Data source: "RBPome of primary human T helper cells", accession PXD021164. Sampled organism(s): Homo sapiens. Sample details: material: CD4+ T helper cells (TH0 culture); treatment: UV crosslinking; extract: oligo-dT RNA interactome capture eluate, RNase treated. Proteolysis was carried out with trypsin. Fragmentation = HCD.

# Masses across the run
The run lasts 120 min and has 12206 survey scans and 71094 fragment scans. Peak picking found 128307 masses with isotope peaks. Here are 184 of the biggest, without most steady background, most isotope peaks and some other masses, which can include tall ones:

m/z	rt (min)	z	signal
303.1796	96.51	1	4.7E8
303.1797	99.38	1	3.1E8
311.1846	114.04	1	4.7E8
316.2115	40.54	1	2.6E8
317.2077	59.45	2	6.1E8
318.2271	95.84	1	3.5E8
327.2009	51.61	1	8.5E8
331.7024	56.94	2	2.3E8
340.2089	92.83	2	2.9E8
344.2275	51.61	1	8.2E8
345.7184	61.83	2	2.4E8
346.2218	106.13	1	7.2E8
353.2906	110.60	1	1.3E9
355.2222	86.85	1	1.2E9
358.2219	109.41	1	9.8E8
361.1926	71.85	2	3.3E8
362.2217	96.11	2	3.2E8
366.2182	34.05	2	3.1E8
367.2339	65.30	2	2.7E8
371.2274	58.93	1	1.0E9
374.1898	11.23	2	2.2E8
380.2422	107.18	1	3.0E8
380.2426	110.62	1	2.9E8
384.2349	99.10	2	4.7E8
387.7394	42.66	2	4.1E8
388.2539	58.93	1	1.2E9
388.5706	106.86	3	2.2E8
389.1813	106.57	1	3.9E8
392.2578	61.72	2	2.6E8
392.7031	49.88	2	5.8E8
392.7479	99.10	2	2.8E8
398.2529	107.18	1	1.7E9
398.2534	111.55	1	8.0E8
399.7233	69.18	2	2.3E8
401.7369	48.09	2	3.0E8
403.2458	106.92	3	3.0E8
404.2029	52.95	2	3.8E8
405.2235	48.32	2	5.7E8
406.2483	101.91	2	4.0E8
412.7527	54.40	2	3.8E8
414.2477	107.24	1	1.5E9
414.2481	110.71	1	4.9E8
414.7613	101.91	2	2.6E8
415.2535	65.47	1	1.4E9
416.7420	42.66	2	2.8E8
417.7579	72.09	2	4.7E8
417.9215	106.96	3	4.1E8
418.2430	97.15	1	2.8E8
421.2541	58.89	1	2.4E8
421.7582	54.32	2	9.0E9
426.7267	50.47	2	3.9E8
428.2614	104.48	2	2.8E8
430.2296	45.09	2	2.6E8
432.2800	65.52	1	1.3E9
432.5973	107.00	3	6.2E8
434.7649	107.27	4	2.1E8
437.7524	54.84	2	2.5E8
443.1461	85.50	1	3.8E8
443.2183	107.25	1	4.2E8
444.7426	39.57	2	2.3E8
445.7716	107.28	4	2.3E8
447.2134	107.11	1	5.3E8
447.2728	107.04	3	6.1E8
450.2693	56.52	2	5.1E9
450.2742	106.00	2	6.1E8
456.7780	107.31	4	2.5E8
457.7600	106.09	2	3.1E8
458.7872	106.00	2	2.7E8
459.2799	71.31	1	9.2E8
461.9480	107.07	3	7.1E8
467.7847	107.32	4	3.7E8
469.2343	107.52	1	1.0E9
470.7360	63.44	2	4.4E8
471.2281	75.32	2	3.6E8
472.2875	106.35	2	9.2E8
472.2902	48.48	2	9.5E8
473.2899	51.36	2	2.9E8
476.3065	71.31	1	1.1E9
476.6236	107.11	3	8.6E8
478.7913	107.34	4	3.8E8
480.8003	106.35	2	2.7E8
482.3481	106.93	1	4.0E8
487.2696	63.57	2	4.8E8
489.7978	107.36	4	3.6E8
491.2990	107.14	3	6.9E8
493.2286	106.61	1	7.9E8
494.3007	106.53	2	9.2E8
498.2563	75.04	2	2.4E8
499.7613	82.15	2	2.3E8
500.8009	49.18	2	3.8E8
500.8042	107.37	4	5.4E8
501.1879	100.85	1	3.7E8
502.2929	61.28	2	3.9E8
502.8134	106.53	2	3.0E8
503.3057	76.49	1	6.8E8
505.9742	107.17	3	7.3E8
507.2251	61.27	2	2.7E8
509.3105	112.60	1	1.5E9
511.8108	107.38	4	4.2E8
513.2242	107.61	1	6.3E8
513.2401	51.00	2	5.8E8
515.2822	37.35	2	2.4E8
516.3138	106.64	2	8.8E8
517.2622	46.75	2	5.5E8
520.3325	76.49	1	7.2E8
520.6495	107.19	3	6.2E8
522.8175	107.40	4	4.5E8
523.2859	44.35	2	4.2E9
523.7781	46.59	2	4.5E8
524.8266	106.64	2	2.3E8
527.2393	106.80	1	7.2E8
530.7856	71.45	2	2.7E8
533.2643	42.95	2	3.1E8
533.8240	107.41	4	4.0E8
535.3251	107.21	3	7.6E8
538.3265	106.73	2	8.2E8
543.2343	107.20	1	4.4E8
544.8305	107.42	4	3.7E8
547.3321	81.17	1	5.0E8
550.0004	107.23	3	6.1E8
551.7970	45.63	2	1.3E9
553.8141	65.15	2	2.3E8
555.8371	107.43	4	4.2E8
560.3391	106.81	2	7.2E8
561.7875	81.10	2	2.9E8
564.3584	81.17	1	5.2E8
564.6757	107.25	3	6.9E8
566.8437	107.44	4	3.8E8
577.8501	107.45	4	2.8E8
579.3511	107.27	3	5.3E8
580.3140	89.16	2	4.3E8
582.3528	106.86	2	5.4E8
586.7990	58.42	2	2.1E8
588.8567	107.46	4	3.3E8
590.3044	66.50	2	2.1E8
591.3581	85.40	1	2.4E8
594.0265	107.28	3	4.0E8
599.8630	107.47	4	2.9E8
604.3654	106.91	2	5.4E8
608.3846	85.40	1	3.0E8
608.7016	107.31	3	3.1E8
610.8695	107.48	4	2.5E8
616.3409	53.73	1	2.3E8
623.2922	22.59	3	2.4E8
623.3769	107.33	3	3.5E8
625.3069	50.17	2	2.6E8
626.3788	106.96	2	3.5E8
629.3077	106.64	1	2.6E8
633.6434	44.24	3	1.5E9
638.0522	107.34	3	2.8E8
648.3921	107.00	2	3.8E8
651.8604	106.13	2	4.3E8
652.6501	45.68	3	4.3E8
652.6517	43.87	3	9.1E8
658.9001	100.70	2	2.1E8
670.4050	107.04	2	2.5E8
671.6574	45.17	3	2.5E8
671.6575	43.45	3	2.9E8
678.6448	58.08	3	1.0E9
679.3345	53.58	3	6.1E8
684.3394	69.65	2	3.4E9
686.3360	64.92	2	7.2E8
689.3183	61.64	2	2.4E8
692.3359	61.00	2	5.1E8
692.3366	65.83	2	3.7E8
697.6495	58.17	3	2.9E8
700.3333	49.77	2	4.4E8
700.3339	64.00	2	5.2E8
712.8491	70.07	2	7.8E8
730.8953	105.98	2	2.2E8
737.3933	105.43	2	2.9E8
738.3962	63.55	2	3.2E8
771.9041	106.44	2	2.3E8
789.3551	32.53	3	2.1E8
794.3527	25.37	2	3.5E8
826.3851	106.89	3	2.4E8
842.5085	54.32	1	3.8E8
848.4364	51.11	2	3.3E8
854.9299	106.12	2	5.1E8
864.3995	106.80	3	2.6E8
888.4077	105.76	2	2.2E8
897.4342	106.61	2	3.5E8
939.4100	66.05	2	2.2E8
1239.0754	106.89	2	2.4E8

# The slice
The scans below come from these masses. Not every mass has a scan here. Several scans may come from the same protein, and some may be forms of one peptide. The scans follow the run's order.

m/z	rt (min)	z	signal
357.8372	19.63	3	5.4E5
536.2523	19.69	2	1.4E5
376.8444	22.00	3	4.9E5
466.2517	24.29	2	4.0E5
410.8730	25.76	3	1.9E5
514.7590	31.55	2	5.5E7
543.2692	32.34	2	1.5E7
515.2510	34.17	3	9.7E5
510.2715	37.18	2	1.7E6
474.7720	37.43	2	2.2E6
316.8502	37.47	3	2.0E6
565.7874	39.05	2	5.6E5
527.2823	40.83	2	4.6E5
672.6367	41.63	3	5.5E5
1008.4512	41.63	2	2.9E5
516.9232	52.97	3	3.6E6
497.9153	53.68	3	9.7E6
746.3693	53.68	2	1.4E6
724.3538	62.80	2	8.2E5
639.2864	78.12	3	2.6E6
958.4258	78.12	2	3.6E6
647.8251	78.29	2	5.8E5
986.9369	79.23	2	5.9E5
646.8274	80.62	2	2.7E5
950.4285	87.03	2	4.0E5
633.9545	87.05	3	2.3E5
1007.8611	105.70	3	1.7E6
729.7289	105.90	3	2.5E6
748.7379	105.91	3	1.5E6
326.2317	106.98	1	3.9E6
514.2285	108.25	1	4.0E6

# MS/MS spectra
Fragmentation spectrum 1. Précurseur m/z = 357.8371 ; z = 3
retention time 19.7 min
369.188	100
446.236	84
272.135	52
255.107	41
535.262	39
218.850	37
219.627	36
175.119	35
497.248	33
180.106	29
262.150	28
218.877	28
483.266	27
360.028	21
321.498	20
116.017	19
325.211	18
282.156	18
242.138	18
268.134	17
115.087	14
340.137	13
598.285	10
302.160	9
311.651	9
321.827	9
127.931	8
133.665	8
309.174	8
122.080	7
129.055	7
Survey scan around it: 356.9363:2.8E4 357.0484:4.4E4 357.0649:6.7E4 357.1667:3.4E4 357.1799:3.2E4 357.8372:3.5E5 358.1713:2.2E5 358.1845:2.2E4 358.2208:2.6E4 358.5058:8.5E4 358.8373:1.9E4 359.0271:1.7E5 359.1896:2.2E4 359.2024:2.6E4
Matched peaks: 175.119 y1+ | 180.106 y3++ | 255.107 b2-NH3+ | 262.150 y2+ | 272.135 b2+ | 369.188 b3+ | 446.236 y4+
ID: DRPPC(cam)SPSR
How sure: 0.99
Could also be: none

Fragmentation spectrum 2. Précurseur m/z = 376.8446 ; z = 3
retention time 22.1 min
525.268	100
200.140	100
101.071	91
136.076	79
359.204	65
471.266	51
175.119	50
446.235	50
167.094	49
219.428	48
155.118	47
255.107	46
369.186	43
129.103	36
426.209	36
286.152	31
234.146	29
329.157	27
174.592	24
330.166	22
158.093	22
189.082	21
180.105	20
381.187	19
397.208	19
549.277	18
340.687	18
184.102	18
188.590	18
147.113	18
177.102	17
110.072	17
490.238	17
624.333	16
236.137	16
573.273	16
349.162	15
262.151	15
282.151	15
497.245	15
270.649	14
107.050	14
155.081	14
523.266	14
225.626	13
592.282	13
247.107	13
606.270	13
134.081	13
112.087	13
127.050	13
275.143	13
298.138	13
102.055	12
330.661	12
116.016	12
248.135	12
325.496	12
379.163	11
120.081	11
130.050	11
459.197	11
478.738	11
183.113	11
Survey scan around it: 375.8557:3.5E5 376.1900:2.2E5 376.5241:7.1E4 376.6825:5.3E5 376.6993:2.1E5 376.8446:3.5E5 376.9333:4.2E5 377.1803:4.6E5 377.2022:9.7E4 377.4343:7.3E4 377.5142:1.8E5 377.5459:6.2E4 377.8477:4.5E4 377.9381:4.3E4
Relative to scan 1, this peptide measures about 57.02 Da heavier. The peaks in common include that scan's y1+, y2+, y3++ and y4+. Shifted by that mass: scan 1's b2+ to 329.157, b3+ to 426.209.
Matched peaks: 112.087 immonium R-NH3 | 158.093 y1-NH3+ | 175.119 y1+ | 180.105 y3++ | 262.151 y2+ | 329.157 b2+ | 359.204 y3+ | 426.209 b3+ | 446.235 y4+ | 478.738 y8++ | 523.266 b4+ | 606.270 y5+
ID: (cam)-DRPPC(cam)SPSR
How sure: 0.55
Could also be: D(cam)RPPC(cam)SPSR - 0.35

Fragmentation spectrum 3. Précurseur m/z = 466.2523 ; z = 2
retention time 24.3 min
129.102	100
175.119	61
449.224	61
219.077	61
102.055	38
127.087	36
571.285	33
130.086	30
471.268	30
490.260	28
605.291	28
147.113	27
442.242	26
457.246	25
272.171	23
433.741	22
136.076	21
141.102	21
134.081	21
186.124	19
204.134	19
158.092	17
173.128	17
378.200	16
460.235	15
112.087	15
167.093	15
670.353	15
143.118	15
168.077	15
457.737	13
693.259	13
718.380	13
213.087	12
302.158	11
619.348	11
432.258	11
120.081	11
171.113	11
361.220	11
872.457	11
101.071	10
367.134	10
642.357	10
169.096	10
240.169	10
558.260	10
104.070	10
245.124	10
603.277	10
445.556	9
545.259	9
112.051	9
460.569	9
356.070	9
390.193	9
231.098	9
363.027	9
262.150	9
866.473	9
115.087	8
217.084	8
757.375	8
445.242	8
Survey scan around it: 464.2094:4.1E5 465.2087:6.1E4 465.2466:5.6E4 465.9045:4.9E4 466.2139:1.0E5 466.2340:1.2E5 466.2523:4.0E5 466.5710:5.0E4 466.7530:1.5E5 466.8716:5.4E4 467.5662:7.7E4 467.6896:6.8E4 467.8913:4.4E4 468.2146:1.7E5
Matched peaks: 102.055 immonium E | 112.087 immonium R-NH3 | 158.092 y1-NH3+ | 175.119 y1+ | 245.124 y2-NH3+ | 262.150 y2+ | 361.220 y3+ | 442.242 b3+ | 457.246 precursor-H2O++ | 457.737 precursor-NH3++ | 490.260 y4+ | 571.285 b4+ | 605.291 y5+ | 642.357 a5+ | 670.353 b5+ | 718.380 y6+
ID: (cam)-RLDEVSR
How sure: 0.85
Could also be: none

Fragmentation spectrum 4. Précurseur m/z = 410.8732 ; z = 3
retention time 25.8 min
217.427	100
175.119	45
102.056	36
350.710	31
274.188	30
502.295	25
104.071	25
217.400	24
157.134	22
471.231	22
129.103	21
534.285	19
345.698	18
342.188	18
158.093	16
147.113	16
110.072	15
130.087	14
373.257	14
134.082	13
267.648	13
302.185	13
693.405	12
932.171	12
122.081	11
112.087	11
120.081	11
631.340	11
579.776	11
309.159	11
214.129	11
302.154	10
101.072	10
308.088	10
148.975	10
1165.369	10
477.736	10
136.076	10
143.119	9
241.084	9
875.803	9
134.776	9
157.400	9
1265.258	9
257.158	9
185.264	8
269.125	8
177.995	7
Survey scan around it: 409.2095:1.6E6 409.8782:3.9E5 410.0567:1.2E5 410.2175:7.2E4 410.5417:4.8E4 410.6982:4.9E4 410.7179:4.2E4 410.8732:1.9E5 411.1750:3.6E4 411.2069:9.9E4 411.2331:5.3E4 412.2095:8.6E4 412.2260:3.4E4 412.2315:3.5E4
Matched peaks: 101.072 immonium Q | 102.056 immonium E | 112.087 immonium R-NH3 | 158.093 y1-NH3+ | 175.119 y1+ | 214.129 b1+ | 257.158 y2-NH3+ | 274.188 y2+ | 342.188 b2+ | 373.257 y3+ | 471.231 b3+ | 502.295 y4+ | 631.340 y5+
ID: (cam)-RQEEEEVVR
How sure: 0.90
Could also be: none

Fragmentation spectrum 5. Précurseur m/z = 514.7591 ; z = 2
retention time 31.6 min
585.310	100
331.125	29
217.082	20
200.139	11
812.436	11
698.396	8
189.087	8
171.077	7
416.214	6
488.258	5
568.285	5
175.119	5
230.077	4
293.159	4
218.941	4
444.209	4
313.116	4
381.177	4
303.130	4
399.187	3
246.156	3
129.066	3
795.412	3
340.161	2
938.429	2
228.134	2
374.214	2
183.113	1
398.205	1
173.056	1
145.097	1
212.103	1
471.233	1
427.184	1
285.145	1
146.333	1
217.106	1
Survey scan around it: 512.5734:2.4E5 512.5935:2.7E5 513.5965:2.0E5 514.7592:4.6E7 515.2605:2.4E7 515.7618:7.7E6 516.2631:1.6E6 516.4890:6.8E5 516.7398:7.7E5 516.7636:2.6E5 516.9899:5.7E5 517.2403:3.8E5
Matched peaks: 175.119 y1+ | 189.087 a2+ | 200.139 int(NL-CO) | 212.103 int(PN) | 217.082 b2+ | 228.134 int(NL) | 230.077 int(DN) | 246.156 y2+ | 293.159 y5++ | 303.130 a3+ | 313.116 b3-H2O+ | 331.125 b3+ | 340.161 int(PNQ) | 374.214 y3+ | 398.205 y7-NH3++ | 416.214 a4+ | 427.184 b4-NH3+ | 444.209 b4+ | 471.233 y4-NH3+ | 488.258 y4+ | 568.285 y5-NH3+ | 585.310 y5+ | 698.396 y6+ | 795.412 y7-NH3+ | 812.436 y7+
ID: TDNLPNQAR
How sure: 0.99
Could also be: none

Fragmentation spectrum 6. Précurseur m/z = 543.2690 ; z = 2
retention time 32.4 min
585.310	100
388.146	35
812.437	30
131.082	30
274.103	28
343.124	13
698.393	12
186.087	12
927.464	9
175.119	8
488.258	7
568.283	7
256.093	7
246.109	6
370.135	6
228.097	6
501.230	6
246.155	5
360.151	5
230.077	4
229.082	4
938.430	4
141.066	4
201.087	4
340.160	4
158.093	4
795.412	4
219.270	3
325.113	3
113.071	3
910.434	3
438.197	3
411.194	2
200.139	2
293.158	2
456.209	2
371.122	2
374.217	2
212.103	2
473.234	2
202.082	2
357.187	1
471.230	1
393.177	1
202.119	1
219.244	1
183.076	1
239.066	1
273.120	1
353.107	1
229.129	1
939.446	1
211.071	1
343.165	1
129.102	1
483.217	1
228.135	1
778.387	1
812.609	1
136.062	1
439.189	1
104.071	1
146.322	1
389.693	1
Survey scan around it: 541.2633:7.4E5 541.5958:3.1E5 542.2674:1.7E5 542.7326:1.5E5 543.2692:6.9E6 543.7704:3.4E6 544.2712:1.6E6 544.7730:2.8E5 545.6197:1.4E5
Compared with scan 5, the neutral mass is about 57.02 Da heavier. Shared peaks include scan 5's y1+, y2+, y3+, y4+, y5+, y5++, y6+ and y7+. Moved by the same mass: scan 5's b2+ to 274.103, b3+ to 388.146, b4+ to 501.230.
Matched peaks: 131.082 a1+ | 158.093 y1-NH3+ | 175.119 y1+ | 200.139 int(NL-CO) | 202.082 int(DN-CO) | 212.103 int(PN) | 228.135 int(NL) | 229.129 y2-NH3+ | 230.077 int(DN) | 246.109 a2+ | 246.155 y2+ | 256.093 b2-H2O+ | 274.103 b2+ | 293.158 y5++ | 340.160 int(PNQ) | 357.187 y3-NH3+ | 360.151 a3+ | 370.135 b3-H2O+ | 371.122 b3-NH3+ | 374.217 y3+ | 388.146 b3+ | 471.230 y4-NH3+ | 473.234 a4+ | 483.217 b4-H2O+ | 488.258 y4+ | 501.230 b4+ | 568.283 y5-NH3+ | 585.310 y5+ | 698.393 y6+ | 795.412 y7-NH3+ | 812.437 y7+ | 910.434 y8-NH3+ | 927.464 y8+
ID: (cam)-TDNLPNQAR
How sure: 0.80
Could also be: none

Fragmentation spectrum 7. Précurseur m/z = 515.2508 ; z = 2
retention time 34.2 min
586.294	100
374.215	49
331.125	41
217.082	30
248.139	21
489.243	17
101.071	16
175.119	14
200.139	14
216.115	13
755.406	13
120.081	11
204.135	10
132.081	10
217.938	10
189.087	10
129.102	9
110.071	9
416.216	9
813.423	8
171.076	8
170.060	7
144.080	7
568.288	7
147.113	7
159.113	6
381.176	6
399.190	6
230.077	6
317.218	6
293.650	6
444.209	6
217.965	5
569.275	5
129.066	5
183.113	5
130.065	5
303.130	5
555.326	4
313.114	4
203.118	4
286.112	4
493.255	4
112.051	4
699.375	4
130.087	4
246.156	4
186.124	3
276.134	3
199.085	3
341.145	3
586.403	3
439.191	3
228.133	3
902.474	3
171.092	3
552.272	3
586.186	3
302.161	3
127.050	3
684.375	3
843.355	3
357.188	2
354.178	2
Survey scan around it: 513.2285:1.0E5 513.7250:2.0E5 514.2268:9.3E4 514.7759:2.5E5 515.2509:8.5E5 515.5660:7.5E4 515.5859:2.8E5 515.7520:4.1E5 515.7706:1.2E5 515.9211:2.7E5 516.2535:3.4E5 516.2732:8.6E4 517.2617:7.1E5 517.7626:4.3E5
Against scan 5, this peptide measures about 0.98 Da heavier. The peaks in common include scan 5's b2+, b3+, b4+, y1+, y2+ and y3+. Shifted by that mass, divided by the ion's charge: that scan's y4+ to 489.243, y5+ to 586.294, y5++ to 293.650, y6+ to 699.375, y7+ to 813.423.
Matched peaks: 101.071 immonium Q | 175.119 y1+ | 189.087 a2+ | 200.139 int(NL-CO) | 217.082 b2+ | 228.133 int(NL) | 230.077 int(DN) | 246.156 y2+ | 293.650 y5++ | 303.130 a3+ | 313.114 b3-H2O+ | 331.125 b3+ | 341.145 int(PN(deam)Q) | 357.188 y3-NH3+ | 374.215 y3+ | 416.216 a4+ | 444.209 b4+ | 489.243 y4+ | 586.294 y5+ | 699.375 y6+ | 813.423 y7+
ID: TDNLPN(deam)QAR
How sure: 0.95
Could also be: none

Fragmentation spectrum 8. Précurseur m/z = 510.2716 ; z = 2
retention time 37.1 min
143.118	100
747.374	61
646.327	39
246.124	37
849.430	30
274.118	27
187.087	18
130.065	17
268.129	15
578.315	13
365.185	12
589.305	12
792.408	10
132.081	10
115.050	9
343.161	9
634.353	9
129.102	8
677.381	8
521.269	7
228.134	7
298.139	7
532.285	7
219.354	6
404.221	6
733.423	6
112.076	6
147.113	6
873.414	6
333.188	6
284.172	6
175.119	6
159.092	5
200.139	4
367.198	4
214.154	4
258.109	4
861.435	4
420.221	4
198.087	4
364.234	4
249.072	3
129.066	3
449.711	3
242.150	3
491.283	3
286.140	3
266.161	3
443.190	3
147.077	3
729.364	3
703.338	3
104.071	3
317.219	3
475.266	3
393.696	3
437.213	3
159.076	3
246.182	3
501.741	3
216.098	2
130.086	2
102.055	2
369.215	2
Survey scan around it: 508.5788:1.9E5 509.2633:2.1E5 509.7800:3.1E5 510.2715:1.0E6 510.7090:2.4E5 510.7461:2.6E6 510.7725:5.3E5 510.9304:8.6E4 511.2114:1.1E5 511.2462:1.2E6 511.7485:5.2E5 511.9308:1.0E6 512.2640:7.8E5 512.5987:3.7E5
Matched peaks: 129.102 y1-H2O+ | 130.086 y1-NH3+ | 143.118 a1+ | 147.113 y1+ | 200.139 a2+ | 228.134 b2+ | 246.182 y2+ | 317.219 y3+ | 343.161 b3+ | 491.283 y5+ | 578.315 y6+ | 677.381 y7+ | 792.408 y8+ | 849.430 y9+
ID: (cam)-IGDVSSSAVK
How sure: 0.85
Could also be: none

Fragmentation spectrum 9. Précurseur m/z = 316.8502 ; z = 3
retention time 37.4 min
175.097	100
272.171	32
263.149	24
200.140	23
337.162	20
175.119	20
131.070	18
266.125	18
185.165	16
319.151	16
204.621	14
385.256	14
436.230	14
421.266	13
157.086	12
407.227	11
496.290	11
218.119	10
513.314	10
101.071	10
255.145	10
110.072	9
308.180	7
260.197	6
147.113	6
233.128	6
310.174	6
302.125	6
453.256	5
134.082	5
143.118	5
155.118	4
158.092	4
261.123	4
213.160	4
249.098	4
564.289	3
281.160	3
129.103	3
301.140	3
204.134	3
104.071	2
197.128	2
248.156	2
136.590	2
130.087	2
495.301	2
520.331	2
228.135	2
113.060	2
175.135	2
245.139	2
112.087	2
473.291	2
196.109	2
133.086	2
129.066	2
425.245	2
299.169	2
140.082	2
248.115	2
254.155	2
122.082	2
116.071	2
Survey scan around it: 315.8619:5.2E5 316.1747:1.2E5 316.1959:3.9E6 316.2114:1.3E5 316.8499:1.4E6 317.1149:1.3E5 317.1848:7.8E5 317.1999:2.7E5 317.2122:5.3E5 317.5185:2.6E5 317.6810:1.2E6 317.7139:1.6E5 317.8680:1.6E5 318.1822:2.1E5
Matched peaks: 101.071 immonium Q | 110.072 immonium H | 112.087 immonium R-NH3 | 136.590 y2++ | 158.092 y1-NH3+ | 175.119 y1+ | 248.115 b2-H2O+ | 249.098 b2-NH3+ | 255.145 y2-NH3+ | 266.125 b2+ | 272.171 y2+ | 299.169 int(QAV) | 319.151 b3-H2O+ | 337.162 b3+ | 385.256 y3+ | 436.230 b4+ | 495.301 y4-H2O+ | 496.290 y4-NH3+ | 513.314 y4+ | 564.289 b5+
ID: HQAVQLPR
How sure: 0.99
Could also be: none

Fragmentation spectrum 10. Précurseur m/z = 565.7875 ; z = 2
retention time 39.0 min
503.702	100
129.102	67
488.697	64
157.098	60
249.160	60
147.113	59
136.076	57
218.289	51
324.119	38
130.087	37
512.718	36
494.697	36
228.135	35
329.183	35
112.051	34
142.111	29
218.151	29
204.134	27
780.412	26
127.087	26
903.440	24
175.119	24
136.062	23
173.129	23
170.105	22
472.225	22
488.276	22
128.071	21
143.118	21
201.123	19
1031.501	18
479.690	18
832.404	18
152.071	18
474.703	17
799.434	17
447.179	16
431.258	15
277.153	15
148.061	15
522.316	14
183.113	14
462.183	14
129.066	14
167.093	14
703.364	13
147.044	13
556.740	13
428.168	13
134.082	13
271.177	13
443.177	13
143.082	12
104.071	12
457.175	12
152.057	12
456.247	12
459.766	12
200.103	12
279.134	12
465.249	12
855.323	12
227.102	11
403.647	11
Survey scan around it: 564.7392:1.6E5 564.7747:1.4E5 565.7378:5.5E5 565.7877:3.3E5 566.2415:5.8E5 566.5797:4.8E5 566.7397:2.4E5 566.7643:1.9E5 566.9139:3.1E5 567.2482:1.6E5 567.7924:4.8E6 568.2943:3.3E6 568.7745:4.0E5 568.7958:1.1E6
Matched peaks: 129.102 a2+ | 130.087 y1-NH3+ | 147.113 y1+ | 157.098 b2+ | 200.103 int(GAA) | 228.135 b3+ | 703.364 y5+ | 832.404 y6+ | 903.440 y7+ | 1031.501 y9+
ID: VGAAEEE(cam)LQK
How sure: 0.40
Could also be: VGAAEE(cam)ELQK - 0.35

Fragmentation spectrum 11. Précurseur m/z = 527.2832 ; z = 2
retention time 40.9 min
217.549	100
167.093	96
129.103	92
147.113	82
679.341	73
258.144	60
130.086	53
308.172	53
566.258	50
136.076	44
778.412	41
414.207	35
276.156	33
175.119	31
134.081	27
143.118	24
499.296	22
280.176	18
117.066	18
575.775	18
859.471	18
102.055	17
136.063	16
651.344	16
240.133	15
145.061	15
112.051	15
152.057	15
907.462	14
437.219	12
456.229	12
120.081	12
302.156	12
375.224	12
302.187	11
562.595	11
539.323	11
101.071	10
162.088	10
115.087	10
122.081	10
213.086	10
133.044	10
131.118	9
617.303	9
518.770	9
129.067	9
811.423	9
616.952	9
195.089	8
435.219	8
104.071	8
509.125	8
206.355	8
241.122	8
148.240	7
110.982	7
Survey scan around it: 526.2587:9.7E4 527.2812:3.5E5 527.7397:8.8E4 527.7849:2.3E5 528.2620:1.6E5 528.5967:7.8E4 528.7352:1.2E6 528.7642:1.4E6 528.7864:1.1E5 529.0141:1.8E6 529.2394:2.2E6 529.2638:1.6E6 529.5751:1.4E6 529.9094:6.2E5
Matched peaks: 102.055 immonium E | 129.103 y1-H2O+ | 130.086 y1-NH3+ | 147.113 y1+ | 167.093 a1+ | 258.144 y2-H2O+ | 276.156 y2+ | 280.176 a2+ | 308.172 b2+ | 375.224 y3+ | 437.219 b3+ | 518.770 precursor-NH3++ | 566.258 b4+ | 651.344 a5+ | 679.341 b5+ | 778.412 b6+ | 859.471 y7+
ID: H(cam)LEEIVEK
How sure: 0.75
Could also be: (cam)-HLEEIVEK - 0.10

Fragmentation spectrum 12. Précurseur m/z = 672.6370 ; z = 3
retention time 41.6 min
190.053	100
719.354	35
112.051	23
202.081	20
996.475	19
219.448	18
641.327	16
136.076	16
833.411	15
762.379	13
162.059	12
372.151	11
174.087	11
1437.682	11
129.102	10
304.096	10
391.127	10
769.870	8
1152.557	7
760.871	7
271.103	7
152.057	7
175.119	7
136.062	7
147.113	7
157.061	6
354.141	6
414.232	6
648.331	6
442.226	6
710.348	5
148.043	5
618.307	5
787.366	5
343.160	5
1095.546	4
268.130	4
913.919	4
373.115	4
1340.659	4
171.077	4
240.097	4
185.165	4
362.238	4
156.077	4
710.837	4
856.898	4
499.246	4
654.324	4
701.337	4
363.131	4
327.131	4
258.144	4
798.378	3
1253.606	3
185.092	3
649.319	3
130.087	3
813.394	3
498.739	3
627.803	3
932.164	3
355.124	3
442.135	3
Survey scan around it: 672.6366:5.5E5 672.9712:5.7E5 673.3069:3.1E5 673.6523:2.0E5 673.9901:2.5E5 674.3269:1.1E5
Matched peaks: 129.102 y1-H2O+ | 130.087 y1-NH3+ | 136.076 immonium Y | 147.113 y1+ | 162.059 a1+ | 174.087 int(NS-CO) | 185.092 int(PS) | 190.053 b1+ | 202.081 int(NS) | 240.097 b2-CH4SO+ | 258.144 int(TGV) | 304.096 b2+ | 327.131 b3-CH4SO+ | 343.160 int(PSTG) | 362.238 y3+ | 363.131 a3+ | 373.115 b3-H2O+ | 391.127 b3+ | 442.226 int(PSTGV) | 498.739 y9++ | 618.307 y12-H2O++ | 648.331 y6+ | 710.348 y14-H2O++ | 710.837 y14-NH3++ | 719.354 y14++ | 760.871 y15-H2O++ | 762.379 y7+ | 769.870 y15++ | 813.394 y16++ | 833.411 y8+ | 856.898 y17++ | 913.919 y18++ | 996.475 y9+ | 1095.546 y10+ | 1152.557 y11+ | 1253.606 y12+ | 1340.659 y13+ | 1437.682 y14+
ID: (ac)-M(ox)NSSTPSTGVYANGNDSKK
How sure: 0.99
Could also be: none

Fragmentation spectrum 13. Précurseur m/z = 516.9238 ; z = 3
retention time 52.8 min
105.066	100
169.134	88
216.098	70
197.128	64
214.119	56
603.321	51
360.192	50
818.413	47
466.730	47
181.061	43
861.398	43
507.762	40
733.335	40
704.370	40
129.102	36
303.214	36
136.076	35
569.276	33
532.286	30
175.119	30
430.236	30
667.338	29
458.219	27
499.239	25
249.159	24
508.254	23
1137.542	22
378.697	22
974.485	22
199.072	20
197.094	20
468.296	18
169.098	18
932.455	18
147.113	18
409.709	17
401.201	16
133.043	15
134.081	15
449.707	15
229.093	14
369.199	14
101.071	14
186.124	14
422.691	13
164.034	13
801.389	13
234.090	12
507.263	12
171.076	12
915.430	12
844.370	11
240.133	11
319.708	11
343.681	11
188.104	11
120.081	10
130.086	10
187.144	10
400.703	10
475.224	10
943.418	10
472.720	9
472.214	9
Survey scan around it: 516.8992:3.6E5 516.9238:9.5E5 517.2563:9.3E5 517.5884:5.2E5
Matched peaks: 101.071 immonium Q | 136.076 immonium Y | 175.119 y1+ | 188.104 a2+ | 199.072 b2-NH3+ | 216.098 b2+ | 360.192 int(PVY) | 369.199 y2+ | 422.691 y6-NH3++ | 569.276 y8++ | 667.338 y10++ | 733.335 y5+ | 844.370 y6-NH3+ | 861.398 y6+ | 974.485 y7+ | 1137.542 y8+
ID: SQPVYIQYSNH(cam)R
How sure: 0.90
Could also be: none

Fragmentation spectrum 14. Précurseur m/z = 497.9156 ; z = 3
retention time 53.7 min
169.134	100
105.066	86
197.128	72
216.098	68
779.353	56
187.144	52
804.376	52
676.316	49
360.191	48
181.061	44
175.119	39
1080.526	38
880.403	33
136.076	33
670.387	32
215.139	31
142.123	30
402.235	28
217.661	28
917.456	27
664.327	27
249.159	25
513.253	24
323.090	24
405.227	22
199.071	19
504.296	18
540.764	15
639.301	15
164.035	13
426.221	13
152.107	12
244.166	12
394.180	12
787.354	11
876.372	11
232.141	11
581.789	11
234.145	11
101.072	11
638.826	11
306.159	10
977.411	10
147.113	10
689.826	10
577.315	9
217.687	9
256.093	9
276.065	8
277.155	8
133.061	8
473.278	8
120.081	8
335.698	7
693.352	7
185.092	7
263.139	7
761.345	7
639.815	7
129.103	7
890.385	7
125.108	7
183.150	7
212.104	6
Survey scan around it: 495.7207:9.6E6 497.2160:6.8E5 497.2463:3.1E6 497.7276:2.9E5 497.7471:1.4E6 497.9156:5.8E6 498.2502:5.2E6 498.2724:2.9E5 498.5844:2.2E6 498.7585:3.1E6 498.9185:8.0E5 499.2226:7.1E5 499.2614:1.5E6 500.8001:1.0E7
Relative to scan 13, the neutral mass is about 57.02 Da lighter. Recurring here: that scan's b2+ and y1+. Shifted by that mass, divided by the ion's charge: scan 13's y5+ to 676.316, y6+ to 804.376, y7+ to 917.456, y8+ to 1080.526, y8++ to 540.764.
Matched peaks: 101.072 immonium Q | 136.076 immonium Y | 175.119 y1+ | 199.071 b2-NH3+ | 216.098 b2+ | 360.191 int(PVY) | 394.180 y6-NH3++ | 426.221 y3+ | 473.278 int(PVYI) | 513.253 y4+ | 540.764 y8++ | 581.789 y9-NH3++ | 638.826 y10++ | 676.316 y5+ | 787.354 y6-NH3+ | 804.376 y6+ | 917.456 y7+ | 1080.526 y8+
ID: SQPVYIQYSNHR
How sure: 0.99
Could also be: none

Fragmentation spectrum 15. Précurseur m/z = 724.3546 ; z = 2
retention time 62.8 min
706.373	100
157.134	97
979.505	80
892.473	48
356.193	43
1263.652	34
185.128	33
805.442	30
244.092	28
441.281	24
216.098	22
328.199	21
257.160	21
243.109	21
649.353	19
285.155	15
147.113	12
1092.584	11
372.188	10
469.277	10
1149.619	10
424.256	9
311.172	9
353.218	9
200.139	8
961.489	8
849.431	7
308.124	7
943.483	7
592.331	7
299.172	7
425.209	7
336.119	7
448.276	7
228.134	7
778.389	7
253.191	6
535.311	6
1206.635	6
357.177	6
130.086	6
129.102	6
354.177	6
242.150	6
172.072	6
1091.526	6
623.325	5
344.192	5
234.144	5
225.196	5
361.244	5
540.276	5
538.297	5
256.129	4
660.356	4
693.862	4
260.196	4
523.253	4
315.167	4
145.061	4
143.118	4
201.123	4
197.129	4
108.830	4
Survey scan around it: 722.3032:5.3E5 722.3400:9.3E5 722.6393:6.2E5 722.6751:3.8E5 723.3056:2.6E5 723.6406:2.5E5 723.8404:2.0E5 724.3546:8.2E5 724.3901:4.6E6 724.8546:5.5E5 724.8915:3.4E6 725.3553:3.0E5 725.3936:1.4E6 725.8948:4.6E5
Matched peaks: 129.102 y1-H2O+ | 130.086 y1-NH3+ | 145.061 a1+ | 147.113 y1+ | 216.098 a2+ | 234.144 y2+ | 244.092 b2+ | 357.177 b3+ | 778.389 y7+ | 849.431 y8+ | 1091.526 y10+
ID: (cam)-DALNQATSQVESK
How sure: 0.25
Could also be: D(cam)ALNQATSQVESK - 0.15

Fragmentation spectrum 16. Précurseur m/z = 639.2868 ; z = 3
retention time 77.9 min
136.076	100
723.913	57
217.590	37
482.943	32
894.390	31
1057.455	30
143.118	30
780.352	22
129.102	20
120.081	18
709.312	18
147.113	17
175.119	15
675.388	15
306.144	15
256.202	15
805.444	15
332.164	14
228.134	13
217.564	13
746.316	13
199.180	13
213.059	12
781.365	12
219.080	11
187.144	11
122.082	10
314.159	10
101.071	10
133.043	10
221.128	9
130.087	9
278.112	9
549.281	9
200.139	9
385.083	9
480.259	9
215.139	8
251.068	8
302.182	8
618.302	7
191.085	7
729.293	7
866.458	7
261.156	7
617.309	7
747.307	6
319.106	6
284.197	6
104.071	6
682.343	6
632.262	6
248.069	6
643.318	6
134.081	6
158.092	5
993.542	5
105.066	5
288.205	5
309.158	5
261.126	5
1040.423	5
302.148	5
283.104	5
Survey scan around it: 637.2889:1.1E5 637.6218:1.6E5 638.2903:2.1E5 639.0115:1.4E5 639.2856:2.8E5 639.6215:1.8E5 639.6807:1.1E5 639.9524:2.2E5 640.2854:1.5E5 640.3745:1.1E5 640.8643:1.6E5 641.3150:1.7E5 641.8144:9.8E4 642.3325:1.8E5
Matched peaks: 101.071 immonium Q | 133.043 immonium C(cam) | 136.076 immonium Y | 158.092 y1-NH3+ | 175.119 y1+ | 191.085 a2+ | 219.080 b2+ | 288.205 y2+ | 332.164 b3+ | 549.281 y4+ | 709.312 y5+ | 729.293 b7-NH3+ | 746.316 b7+ | 780.352 y6+ | 894.390 y7+ | 1040.423 y8-NH3+ | 1057.455 y8+
ID: M(ox)ALDGQNIYNAC(cam)C(cam)TLR
How sure: 0.99
Could also be: none

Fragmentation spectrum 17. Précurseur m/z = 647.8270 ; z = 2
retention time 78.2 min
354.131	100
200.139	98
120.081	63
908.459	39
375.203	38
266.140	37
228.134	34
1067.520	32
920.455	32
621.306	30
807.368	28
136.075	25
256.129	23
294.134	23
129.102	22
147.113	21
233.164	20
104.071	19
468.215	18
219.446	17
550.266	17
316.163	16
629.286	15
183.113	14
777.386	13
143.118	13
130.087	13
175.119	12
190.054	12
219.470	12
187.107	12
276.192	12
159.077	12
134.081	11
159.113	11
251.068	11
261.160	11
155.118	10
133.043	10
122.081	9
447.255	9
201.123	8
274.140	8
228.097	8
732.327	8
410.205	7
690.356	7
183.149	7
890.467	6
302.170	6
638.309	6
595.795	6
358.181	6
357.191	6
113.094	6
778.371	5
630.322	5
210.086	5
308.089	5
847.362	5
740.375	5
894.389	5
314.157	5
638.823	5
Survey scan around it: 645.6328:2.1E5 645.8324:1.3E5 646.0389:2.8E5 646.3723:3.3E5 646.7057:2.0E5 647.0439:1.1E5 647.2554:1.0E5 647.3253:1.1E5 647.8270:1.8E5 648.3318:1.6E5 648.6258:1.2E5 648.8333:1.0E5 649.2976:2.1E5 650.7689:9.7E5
Matched peaks: 120.081 immonium F | 129.102 y1-H2O+ | 130.087 y1-NH3+ | 133.043 immonium C(cam) | 147.113 y1+ | 200.139 a2+ | 228.134 b2+ | 357.191 b3-H2O+ | 375.203 b3+ | 550.266 y5+ | 621.306 y6+ | 638.823 precursor-H2O++ | 807.368 y7+ | 920.455 y8+ | 1067.520 y9+
ID: NLFIE(cam)AGC(cam)SVK
How sure: 0.90
Could also be: none

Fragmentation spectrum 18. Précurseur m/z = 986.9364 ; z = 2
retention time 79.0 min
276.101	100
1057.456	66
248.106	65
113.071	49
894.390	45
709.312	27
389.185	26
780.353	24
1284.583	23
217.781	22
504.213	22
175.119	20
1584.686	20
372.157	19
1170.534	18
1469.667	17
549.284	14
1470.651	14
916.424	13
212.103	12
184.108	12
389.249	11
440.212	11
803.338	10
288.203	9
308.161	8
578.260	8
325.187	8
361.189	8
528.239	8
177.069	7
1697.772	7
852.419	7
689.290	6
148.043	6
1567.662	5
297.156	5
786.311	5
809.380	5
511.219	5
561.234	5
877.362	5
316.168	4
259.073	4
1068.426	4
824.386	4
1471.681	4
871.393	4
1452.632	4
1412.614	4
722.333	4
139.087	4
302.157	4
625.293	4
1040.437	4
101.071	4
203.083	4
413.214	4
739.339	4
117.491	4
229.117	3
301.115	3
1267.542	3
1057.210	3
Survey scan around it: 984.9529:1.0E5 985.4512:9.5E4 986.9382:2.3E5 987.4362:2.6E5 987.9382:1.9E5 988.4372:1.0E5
Relative to scan 16, this peptide measures about 57.02 Da heavier. Shared peaks include that scan's y1+, y2+, y4+, y5+, y6+, y7+ and y8+. Shifted by that mass: scan 16's b2+ to 276.101, b3+ to 389.185, b7+ to 803.338.
Matched peaks: 101.071 immonium Q | 175.119 y1+ | 177.069 a1+ | 212.103 b2-CH4SO+ | 229.117 int(LD) | 248.106 a2+ | 276.101 b2+ | 288.203 y2+ | 301.115 int(DGQ) | 325.187 b3-CH4SO+ | 361.189 a3+ | 389.185 b3+ | 389.249 y3+ | 413.214 int(GQNI) | 440.212 b4-CH4SO+ | 504.213 b4+ | 549.284 y4+ | 561.234 b5+ | 625.293 b6-CH4SO+ | 689.290 b6+ | 709.312 y5+ | 739.339 b7-CH4SO+ | 780.353 y6+ | 786.311 b7-NH3+ | 803.338 b7+ | 852.419 b8-CH4SO+ | 877.362 y7-NH3+ | 894.390 y7+ | 916.424 b8+ | 1040.437 y8-NH3+ | 1057.456 y8+ | 1170.534 y9+ | 1267.542 y10-NH3+ | 1284.583 y10+ | 1452.632 y12-NH3+ | 1469.667 y12+ | 1567.662 y13-NH3+ | 1584.686 y13+ | 1697.772 y14+
ID: (cam)-M(ox)ALDGQNIYNAC(cam)C(cam)TLR
How sure: 0.60
Could also be: none

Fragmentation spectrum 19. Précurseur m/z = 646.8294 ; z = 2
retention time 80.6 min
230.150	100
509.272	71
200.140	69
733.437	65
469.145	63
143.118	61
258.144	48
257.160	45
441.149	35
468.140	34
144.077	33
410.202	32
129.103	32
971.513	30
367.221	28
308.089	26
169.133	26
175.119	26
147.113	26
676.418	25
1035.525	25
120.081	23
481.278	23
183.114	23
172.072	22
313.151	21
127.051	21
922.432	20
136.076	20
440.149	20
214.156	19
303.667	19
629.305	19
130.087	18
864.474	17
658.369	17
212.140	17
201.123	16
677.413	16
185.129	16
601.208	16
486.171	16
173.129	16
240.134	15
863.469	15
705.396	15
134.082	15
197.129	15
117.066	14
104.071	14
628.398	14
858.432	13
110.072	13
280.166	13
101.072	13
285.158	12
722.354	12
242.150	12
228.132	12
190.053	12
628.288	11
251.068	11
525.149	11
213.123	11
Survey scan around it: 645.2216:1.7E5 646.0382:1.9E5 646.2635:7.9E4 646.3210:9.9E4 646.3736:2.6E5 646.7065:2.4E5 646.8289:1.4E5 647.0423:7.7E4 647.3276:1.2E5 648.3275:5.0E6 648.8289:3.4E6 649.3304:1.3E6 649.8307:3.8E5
Matched peaks: 117.066 a1+ | 175.119 y1+ | 230.150 a2+ | 240.134 b2-H2O+ | 258.144 b2+ | 722.354 y6+ | 858.432 b8+ | 922.432 y8+ | 971.513 y9-CH4SO+ | 1035.525 y9+
ID: (cam)-SILAETEGM(ox)LR
How sure: 0.45
Could also be: none

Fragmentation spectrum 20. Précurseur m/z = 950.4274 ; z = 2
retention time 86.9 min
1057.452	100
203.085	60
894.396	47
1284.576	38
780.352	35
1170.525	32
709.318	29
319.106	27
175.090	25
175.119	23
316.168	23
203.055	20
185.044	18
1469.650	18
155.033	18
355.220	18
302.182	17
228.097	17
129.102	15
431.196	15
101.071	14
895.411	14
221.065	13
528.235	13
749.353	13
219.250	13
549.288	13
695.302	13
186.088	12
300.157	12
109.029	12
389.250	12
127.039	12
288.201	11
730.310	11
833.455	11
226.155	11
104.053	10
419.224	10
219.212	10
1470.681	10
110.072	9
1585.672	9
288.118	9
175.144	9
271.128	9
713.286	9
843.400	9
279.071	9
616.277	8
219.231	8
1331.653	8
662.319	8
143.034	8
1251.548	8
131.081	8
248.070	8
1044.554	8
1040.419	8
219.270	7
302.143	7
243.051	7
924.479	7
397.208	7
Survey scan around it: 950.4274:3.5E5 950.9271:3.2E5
Against scan 16, the neutral mass is about 16.00 Da lighter. The peaks in common include that scan's y1+, y2+, y4+, y5+, y6+, y7+ and y8+. Moved by the same mass: scan 16's b2+ to 203.085, b3+ to 316.168, b7+ to 730.310.
Matched peaks: 101.071 immonium Q | 104.053 immonium M | 175.090 a2+ | 175.119 y1+ | 186.088 int(GQ) | 203.085 b2+ | 288.201 y2+ | 300.157 int(ALD) | 316.168 b3+ | 389.250 y3+ | 431.196 b4+ | 549.288 y4+ | 616.277 b6+ | 709.318 y5+ | 713.286 b7-NH3+ | 730.310 b7+ | 780.352 y6+ | 843.400 b8+ | 894.396 y7+ | 1040.419 y8-NH3+ | 1057.452 y8+ | 1170.525 y9+ | 1284.576 y10+ | 1469.650 y12+
ID: MALDGQNIYNAC(cam)C(cam)TLR
How sure: 0.99
Could also be: none

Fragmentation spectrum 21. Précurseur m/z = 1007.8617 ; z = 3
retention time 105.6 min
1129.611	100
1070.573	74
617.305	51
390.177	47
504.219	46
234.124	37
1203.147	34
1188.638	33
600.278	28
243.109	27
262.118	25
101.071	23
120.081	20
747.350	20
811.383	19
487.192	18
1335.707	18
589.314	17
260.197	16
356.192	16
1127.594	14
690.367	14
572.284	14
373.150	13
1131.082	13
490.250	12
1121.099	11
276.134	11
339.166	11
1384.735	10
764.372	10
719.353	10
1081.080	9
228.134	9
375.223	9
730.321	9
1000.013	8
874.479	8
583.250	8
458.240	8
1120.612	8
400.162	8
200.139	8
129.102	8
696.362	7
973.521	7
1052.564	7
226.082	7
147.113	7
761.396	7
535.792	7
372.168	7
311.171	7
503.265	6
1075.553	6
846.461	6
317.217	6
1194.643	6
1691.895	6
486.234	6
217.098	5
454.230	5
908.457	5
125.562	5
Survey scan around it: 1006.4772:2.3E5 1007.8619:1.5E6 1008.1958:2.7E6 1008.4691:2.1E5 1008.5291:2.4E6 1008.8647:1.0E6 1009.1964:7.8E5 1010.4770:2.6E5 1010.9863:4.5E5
Matched peaks: 101.071 immonium Q | 120.081 immonium F | 129.102 y1-H2O+ | 147.113 y1+ | 200.139 int(NI-CO) | 228.134 int(NI) | 234.124 a2+ | 243.109 int(QN) | 260.197 y2+ | 262.118 b2+ | 276.134 int(FQ) | 356.192 int(QNI) | 372.168 b3-H2O+ | 373.150 b3-NH3+ | 375.223 y3+ | 390.177 b3+ | 454.230 int(PPSAT) | 487.192 b4-NH3+ | 490.250 y4+ | 503.265 int(FQNI) | 504.219 b4+ | 535.792 y10++ | 589.314 y5+ | 600.278 b5-NH3+ | 617.305 b5+ | 690.367 y6+ | 747.350 b6-NH3+ | 764.372 b6+ | 973.521 y9+ | 1052.564 y10-H2O+ | 1070.573 y10+ | 1081.080 y20++ | 1121.099 y21-NH3++ | 1129.611 y21++ | 1203.147 y22++ | 1384.735 y13+ | 1691.895 y15+
ID: NFQNIFPPSATLH(cam)LSNIPPSVTVDDLK
How sure: 0.70
Could also be: none

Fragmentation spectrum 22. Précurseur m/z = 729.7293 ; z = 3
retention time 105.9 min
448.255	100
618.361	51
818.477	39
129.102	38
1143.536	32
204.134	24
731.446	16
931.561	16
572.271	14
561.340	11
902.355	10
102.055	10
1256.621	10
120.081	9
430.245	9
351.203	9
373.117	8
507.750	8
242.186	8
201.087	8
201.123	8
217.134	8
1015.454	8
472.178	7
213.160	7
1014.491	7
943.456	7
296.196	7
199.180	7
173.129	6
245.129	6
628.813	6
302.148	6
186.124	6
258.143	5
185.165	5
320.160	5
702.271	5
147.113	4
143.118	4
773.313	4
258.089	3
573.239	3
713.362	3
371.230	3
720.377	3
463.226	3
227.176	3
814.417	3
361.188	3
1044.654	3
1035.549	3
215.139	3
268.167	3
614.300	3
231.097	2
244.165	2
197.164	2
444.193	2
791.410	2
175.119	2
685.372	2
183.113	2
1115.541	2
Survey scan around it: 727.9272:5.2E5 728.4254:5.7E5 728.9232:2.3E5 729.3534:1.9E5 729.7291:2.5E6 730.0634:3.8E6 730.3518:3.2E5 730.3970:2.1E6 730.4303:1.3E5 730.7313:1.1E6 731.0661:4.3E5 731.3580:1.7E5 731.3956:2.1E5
Matched peaks: 102.055 immonium E | 120.081 immonium F | 129.102 y1-H2O+ | 147.113 y1+ | 173.129 int(VT-CO) | 183.113 int(VT-H2O) | 186.124 y2-H2O+ | 199.180 int(II-CO) | 201.087 int(EA) | 201.123 int(VT) | 204.134 y2+ | 217.134 int(PF-CO) | 227.176 int(II) | 231.097 int(TE) | 242.186 b2+ | 245.129 int(PF) | 258.089 int(PC(cam)) | 258.143 int(SLG) | 268.167 int(GLP) | 302.148 int(PFG) | 351.203 y3+ | 371.230 int(ISLG) | 373.117 int(PC(cam)D) | 430.245 y4-H2O+ | 448.255 y4+ | 463.226 b8-H2O++ | 507.750 b9++ | 561.340 y5+ | 572.271 b10++ | 614.300 b5+ | 618.361 y6+ | 628.813 b11++ | 685.372 a6+ | 702.271 int(PC(cam)DVTE) | 713.362 b6+ | 731.446 y7+ | 814.417 b7+ | 818.477 y8+ | 931.561 y9+ | 943.456 b8+ | 1014.491 b9+ | 1044.654 y10+ | 1115.541 a10+ | 1143.536 b10+ | 1256.621 b11+
ID: KIPC(cam)DVTEAEIISLGLPFGK
How sure: 0.99
Could also be: none

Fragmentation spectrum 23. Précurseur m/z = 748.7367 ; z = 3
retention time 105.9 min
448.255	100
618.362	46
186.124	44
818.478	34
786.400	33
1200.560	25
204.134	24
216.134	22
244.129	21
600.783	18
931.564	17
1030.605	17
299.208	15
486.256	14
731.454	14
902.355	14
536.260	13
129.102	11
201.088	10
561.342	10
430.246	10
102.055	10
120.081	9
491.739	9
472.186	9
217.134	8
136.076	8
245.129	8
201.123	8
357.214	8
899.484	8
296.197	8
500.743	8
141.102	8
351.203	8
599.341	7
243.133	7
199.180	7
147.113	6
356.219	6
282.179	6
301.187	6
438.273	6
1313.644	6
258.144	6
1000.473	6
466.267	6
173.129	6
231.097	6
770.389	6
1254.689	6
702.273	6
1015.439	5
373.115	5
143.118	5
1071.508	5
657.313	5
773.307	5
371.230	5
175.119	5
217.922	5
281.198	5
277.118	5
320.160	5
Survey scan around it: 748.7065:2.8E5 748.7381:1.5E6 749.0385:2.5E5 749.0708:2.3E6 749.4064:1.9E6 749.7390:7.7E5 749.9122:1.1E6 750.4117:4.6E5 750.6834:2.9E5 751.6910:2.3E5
Compared with scan 22, this peptide measures about 57.02 Da heavier. The peaks in common include that scan's y2+, y3+, y4+, y5+, y6+, y7+, y8+ and y9+. Moved by the same mass, divided by the ion's charge: scan 22's b2+ to 299.208, b6+ to 770.389, b8+ to 1000.473, b9+ to 1071.508, b9++ to 536.260.
Matched peaks: 102.055 immonium E | 120.081 immonium F | 129.102 y1-H2O+ | 141.102 b2-H2O++ | 147.113 y1+ | 173.129 int(VT-CO) | 186.124 b1+ | 201.088 int(EA) | 201.123 int(VT) | 204.134 y2+ | 217.134 int(PF-CO) | 231.097 int(TE) | 243.133 int(EI) | 245.129 int(PF) | 258.144 int(SLG) | 281.198 b2-H2O+ | 282.179 b2-NH3+ | 299.208 b2+ | 351.203 y3+ | 356.219 int(EII) | 371.230 int(ISLG) | 373.115 int(PC(cam)D) | 430.246 y4-H2O+ | 448.255 y4+ | 472.186 int(PC(cam)DV) | 491.739 b8-H2O++ | 500.743 b8++ | 536.260 b9++ | 561.342 y5+ | 600.783 b10++ | 618.362 y6+ | 702.273 int(PC(cam)DVTE) | 731.454 y7+ | 770.389 b6+ | 818.478 y8+ | 931.564 y9+ | 1000.473 b8+ | 1071.508 b9+ | 1200.560 b10+ | 1313.644 b11+
ID: (cam)-KIPC(cam)DVTEAEIISLGLPFGK
How sure: 0.60
Could also be: K(cam)IPC(cam)DVTEAEIISLGLPFGK - 0.30

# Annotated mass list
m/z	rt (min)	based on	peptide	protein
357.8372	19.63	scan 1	DRPPC(cam)SPSR	PTBP3
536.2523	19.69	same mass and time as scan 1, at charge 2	DRPPC(cam)SPSR	PTBP3
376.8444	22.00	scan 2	(cam)-DRPPC(cam)SPSR (site uncertain)	PTBP3
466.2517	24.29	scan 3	(cam)-RLDEVSR	RRBP1
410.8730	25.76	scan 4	(cam)-RQEEEEVVR	YTHDF1
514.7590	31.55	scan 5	TDNLPNQAR	PTBP3
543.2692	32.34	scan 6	(cam)-TDNLPNQAR (uncertain)	PTBP3, if the peptide is right
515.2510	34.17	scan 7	TDNLPN(deam)QAR	PTBP3
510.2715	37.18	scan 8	(cam)-IGDVSSSAVK	YTHDF1
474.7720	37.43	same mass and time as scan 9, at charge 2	HQAVQLPR	PTBP3
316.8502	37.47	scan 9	HQAVQLPR	PTBP3
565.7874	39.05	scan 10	VGAAEEE(cam)LQK (only a guess)	RRBP1, if the peptide is right
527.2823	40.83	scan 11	H(cam)LEEIVEK (site uncertain)	RRBP1
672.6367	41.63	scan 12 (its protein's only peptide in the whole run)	(ac)-M(ox)NSSTPSTGVYANGNDSKK	PTBP3 (or a close relative) (rests on one peptide)
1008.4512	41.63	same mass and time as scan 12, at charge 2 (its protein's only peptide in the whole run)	(ac)-M(ox)NSSTPSTGVYANGNDSKK	PTBP3 (or a close relative) (rests on one peptide)
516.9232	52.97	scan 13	SQPVYIQYSNH(cam)R	PTBP3
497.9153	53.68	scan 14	SQPVYIQYSNHR	PTBP3
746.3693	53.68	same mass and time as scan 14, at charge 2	SQPVYIQYSNHR	PTBP3
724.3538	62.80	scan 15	(cam)-DALNQATSQVESK (only a guess)	RRBP1, if the peptide is right
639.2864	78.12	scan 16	M(ox)ALDGQNIYNAC(cam)C(cam)TLR	PTBP3
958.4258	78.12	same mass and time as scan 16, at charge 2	M(ox)ALDGQNIYNAC(cam)C(cam)TLR	PTBP3
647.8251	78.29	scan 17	NLFIE(cam)AGC(cam)SVK	PTBP3
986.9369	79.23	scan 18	(cam)-M(ox)ALDGQNIYNAC(cam)C(cam)TLR (uncertain)	PTBP3, if the peptide is right
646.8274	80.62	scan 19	(cam)-SILAETEGM(ox)LR (only a guess)	RRBP1, if the peptide is right
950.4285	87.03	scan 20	MALDGQNIYNAC(cam)C(cam)TLR	PTBP3
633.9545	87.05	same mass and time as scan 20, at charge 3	MALDGQNIYNAC(cam)C(cam)TLR	PTBP3
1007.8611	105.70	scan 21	NFQNIFPPSATLH(cam)LSNIPPSVTVDDLK (uncertain)	PTBP3, if the peptide is right
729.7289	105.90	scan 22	KIPC(cam)DVTEAEIISLGLPFGK	PTBP3
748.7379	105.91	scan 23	(cam)-KIPC(cam)DVTEAEIISLGLPFGK (site uncertain)	PTBP3
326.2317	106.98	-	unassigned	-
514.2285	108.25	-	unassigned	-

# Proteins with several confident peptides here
- Scans 1, 2, 5, 7, 9, 13, 14, 16, 17, 20, 22 and 23: 7 peptides of Polypyrimidine tract-binding protein 3 (PTBP3, O95758). These scans cover residues 51-59, 65-84, 123-134, 138-146, 237-252, 432-439 and 493-503 of its 552 residues. Scans 6, 18 and 21 may belong here too.
- Scans 3 and 11: 2 peptides of Ribosome-binding protein 1 (RRBP1, Q9P2E9). These scans cover residues 883-889 and 1176-1183 of its 1410 residues. Scans 10, 15 and 19 may belong here too.
- Scans 4 and 8: 2 peptides of YTH domain-containing family protein 1 (YTHDF1, Q9BYJ9). These scans cover residues 192-201 and 542-550 of its 559 residues.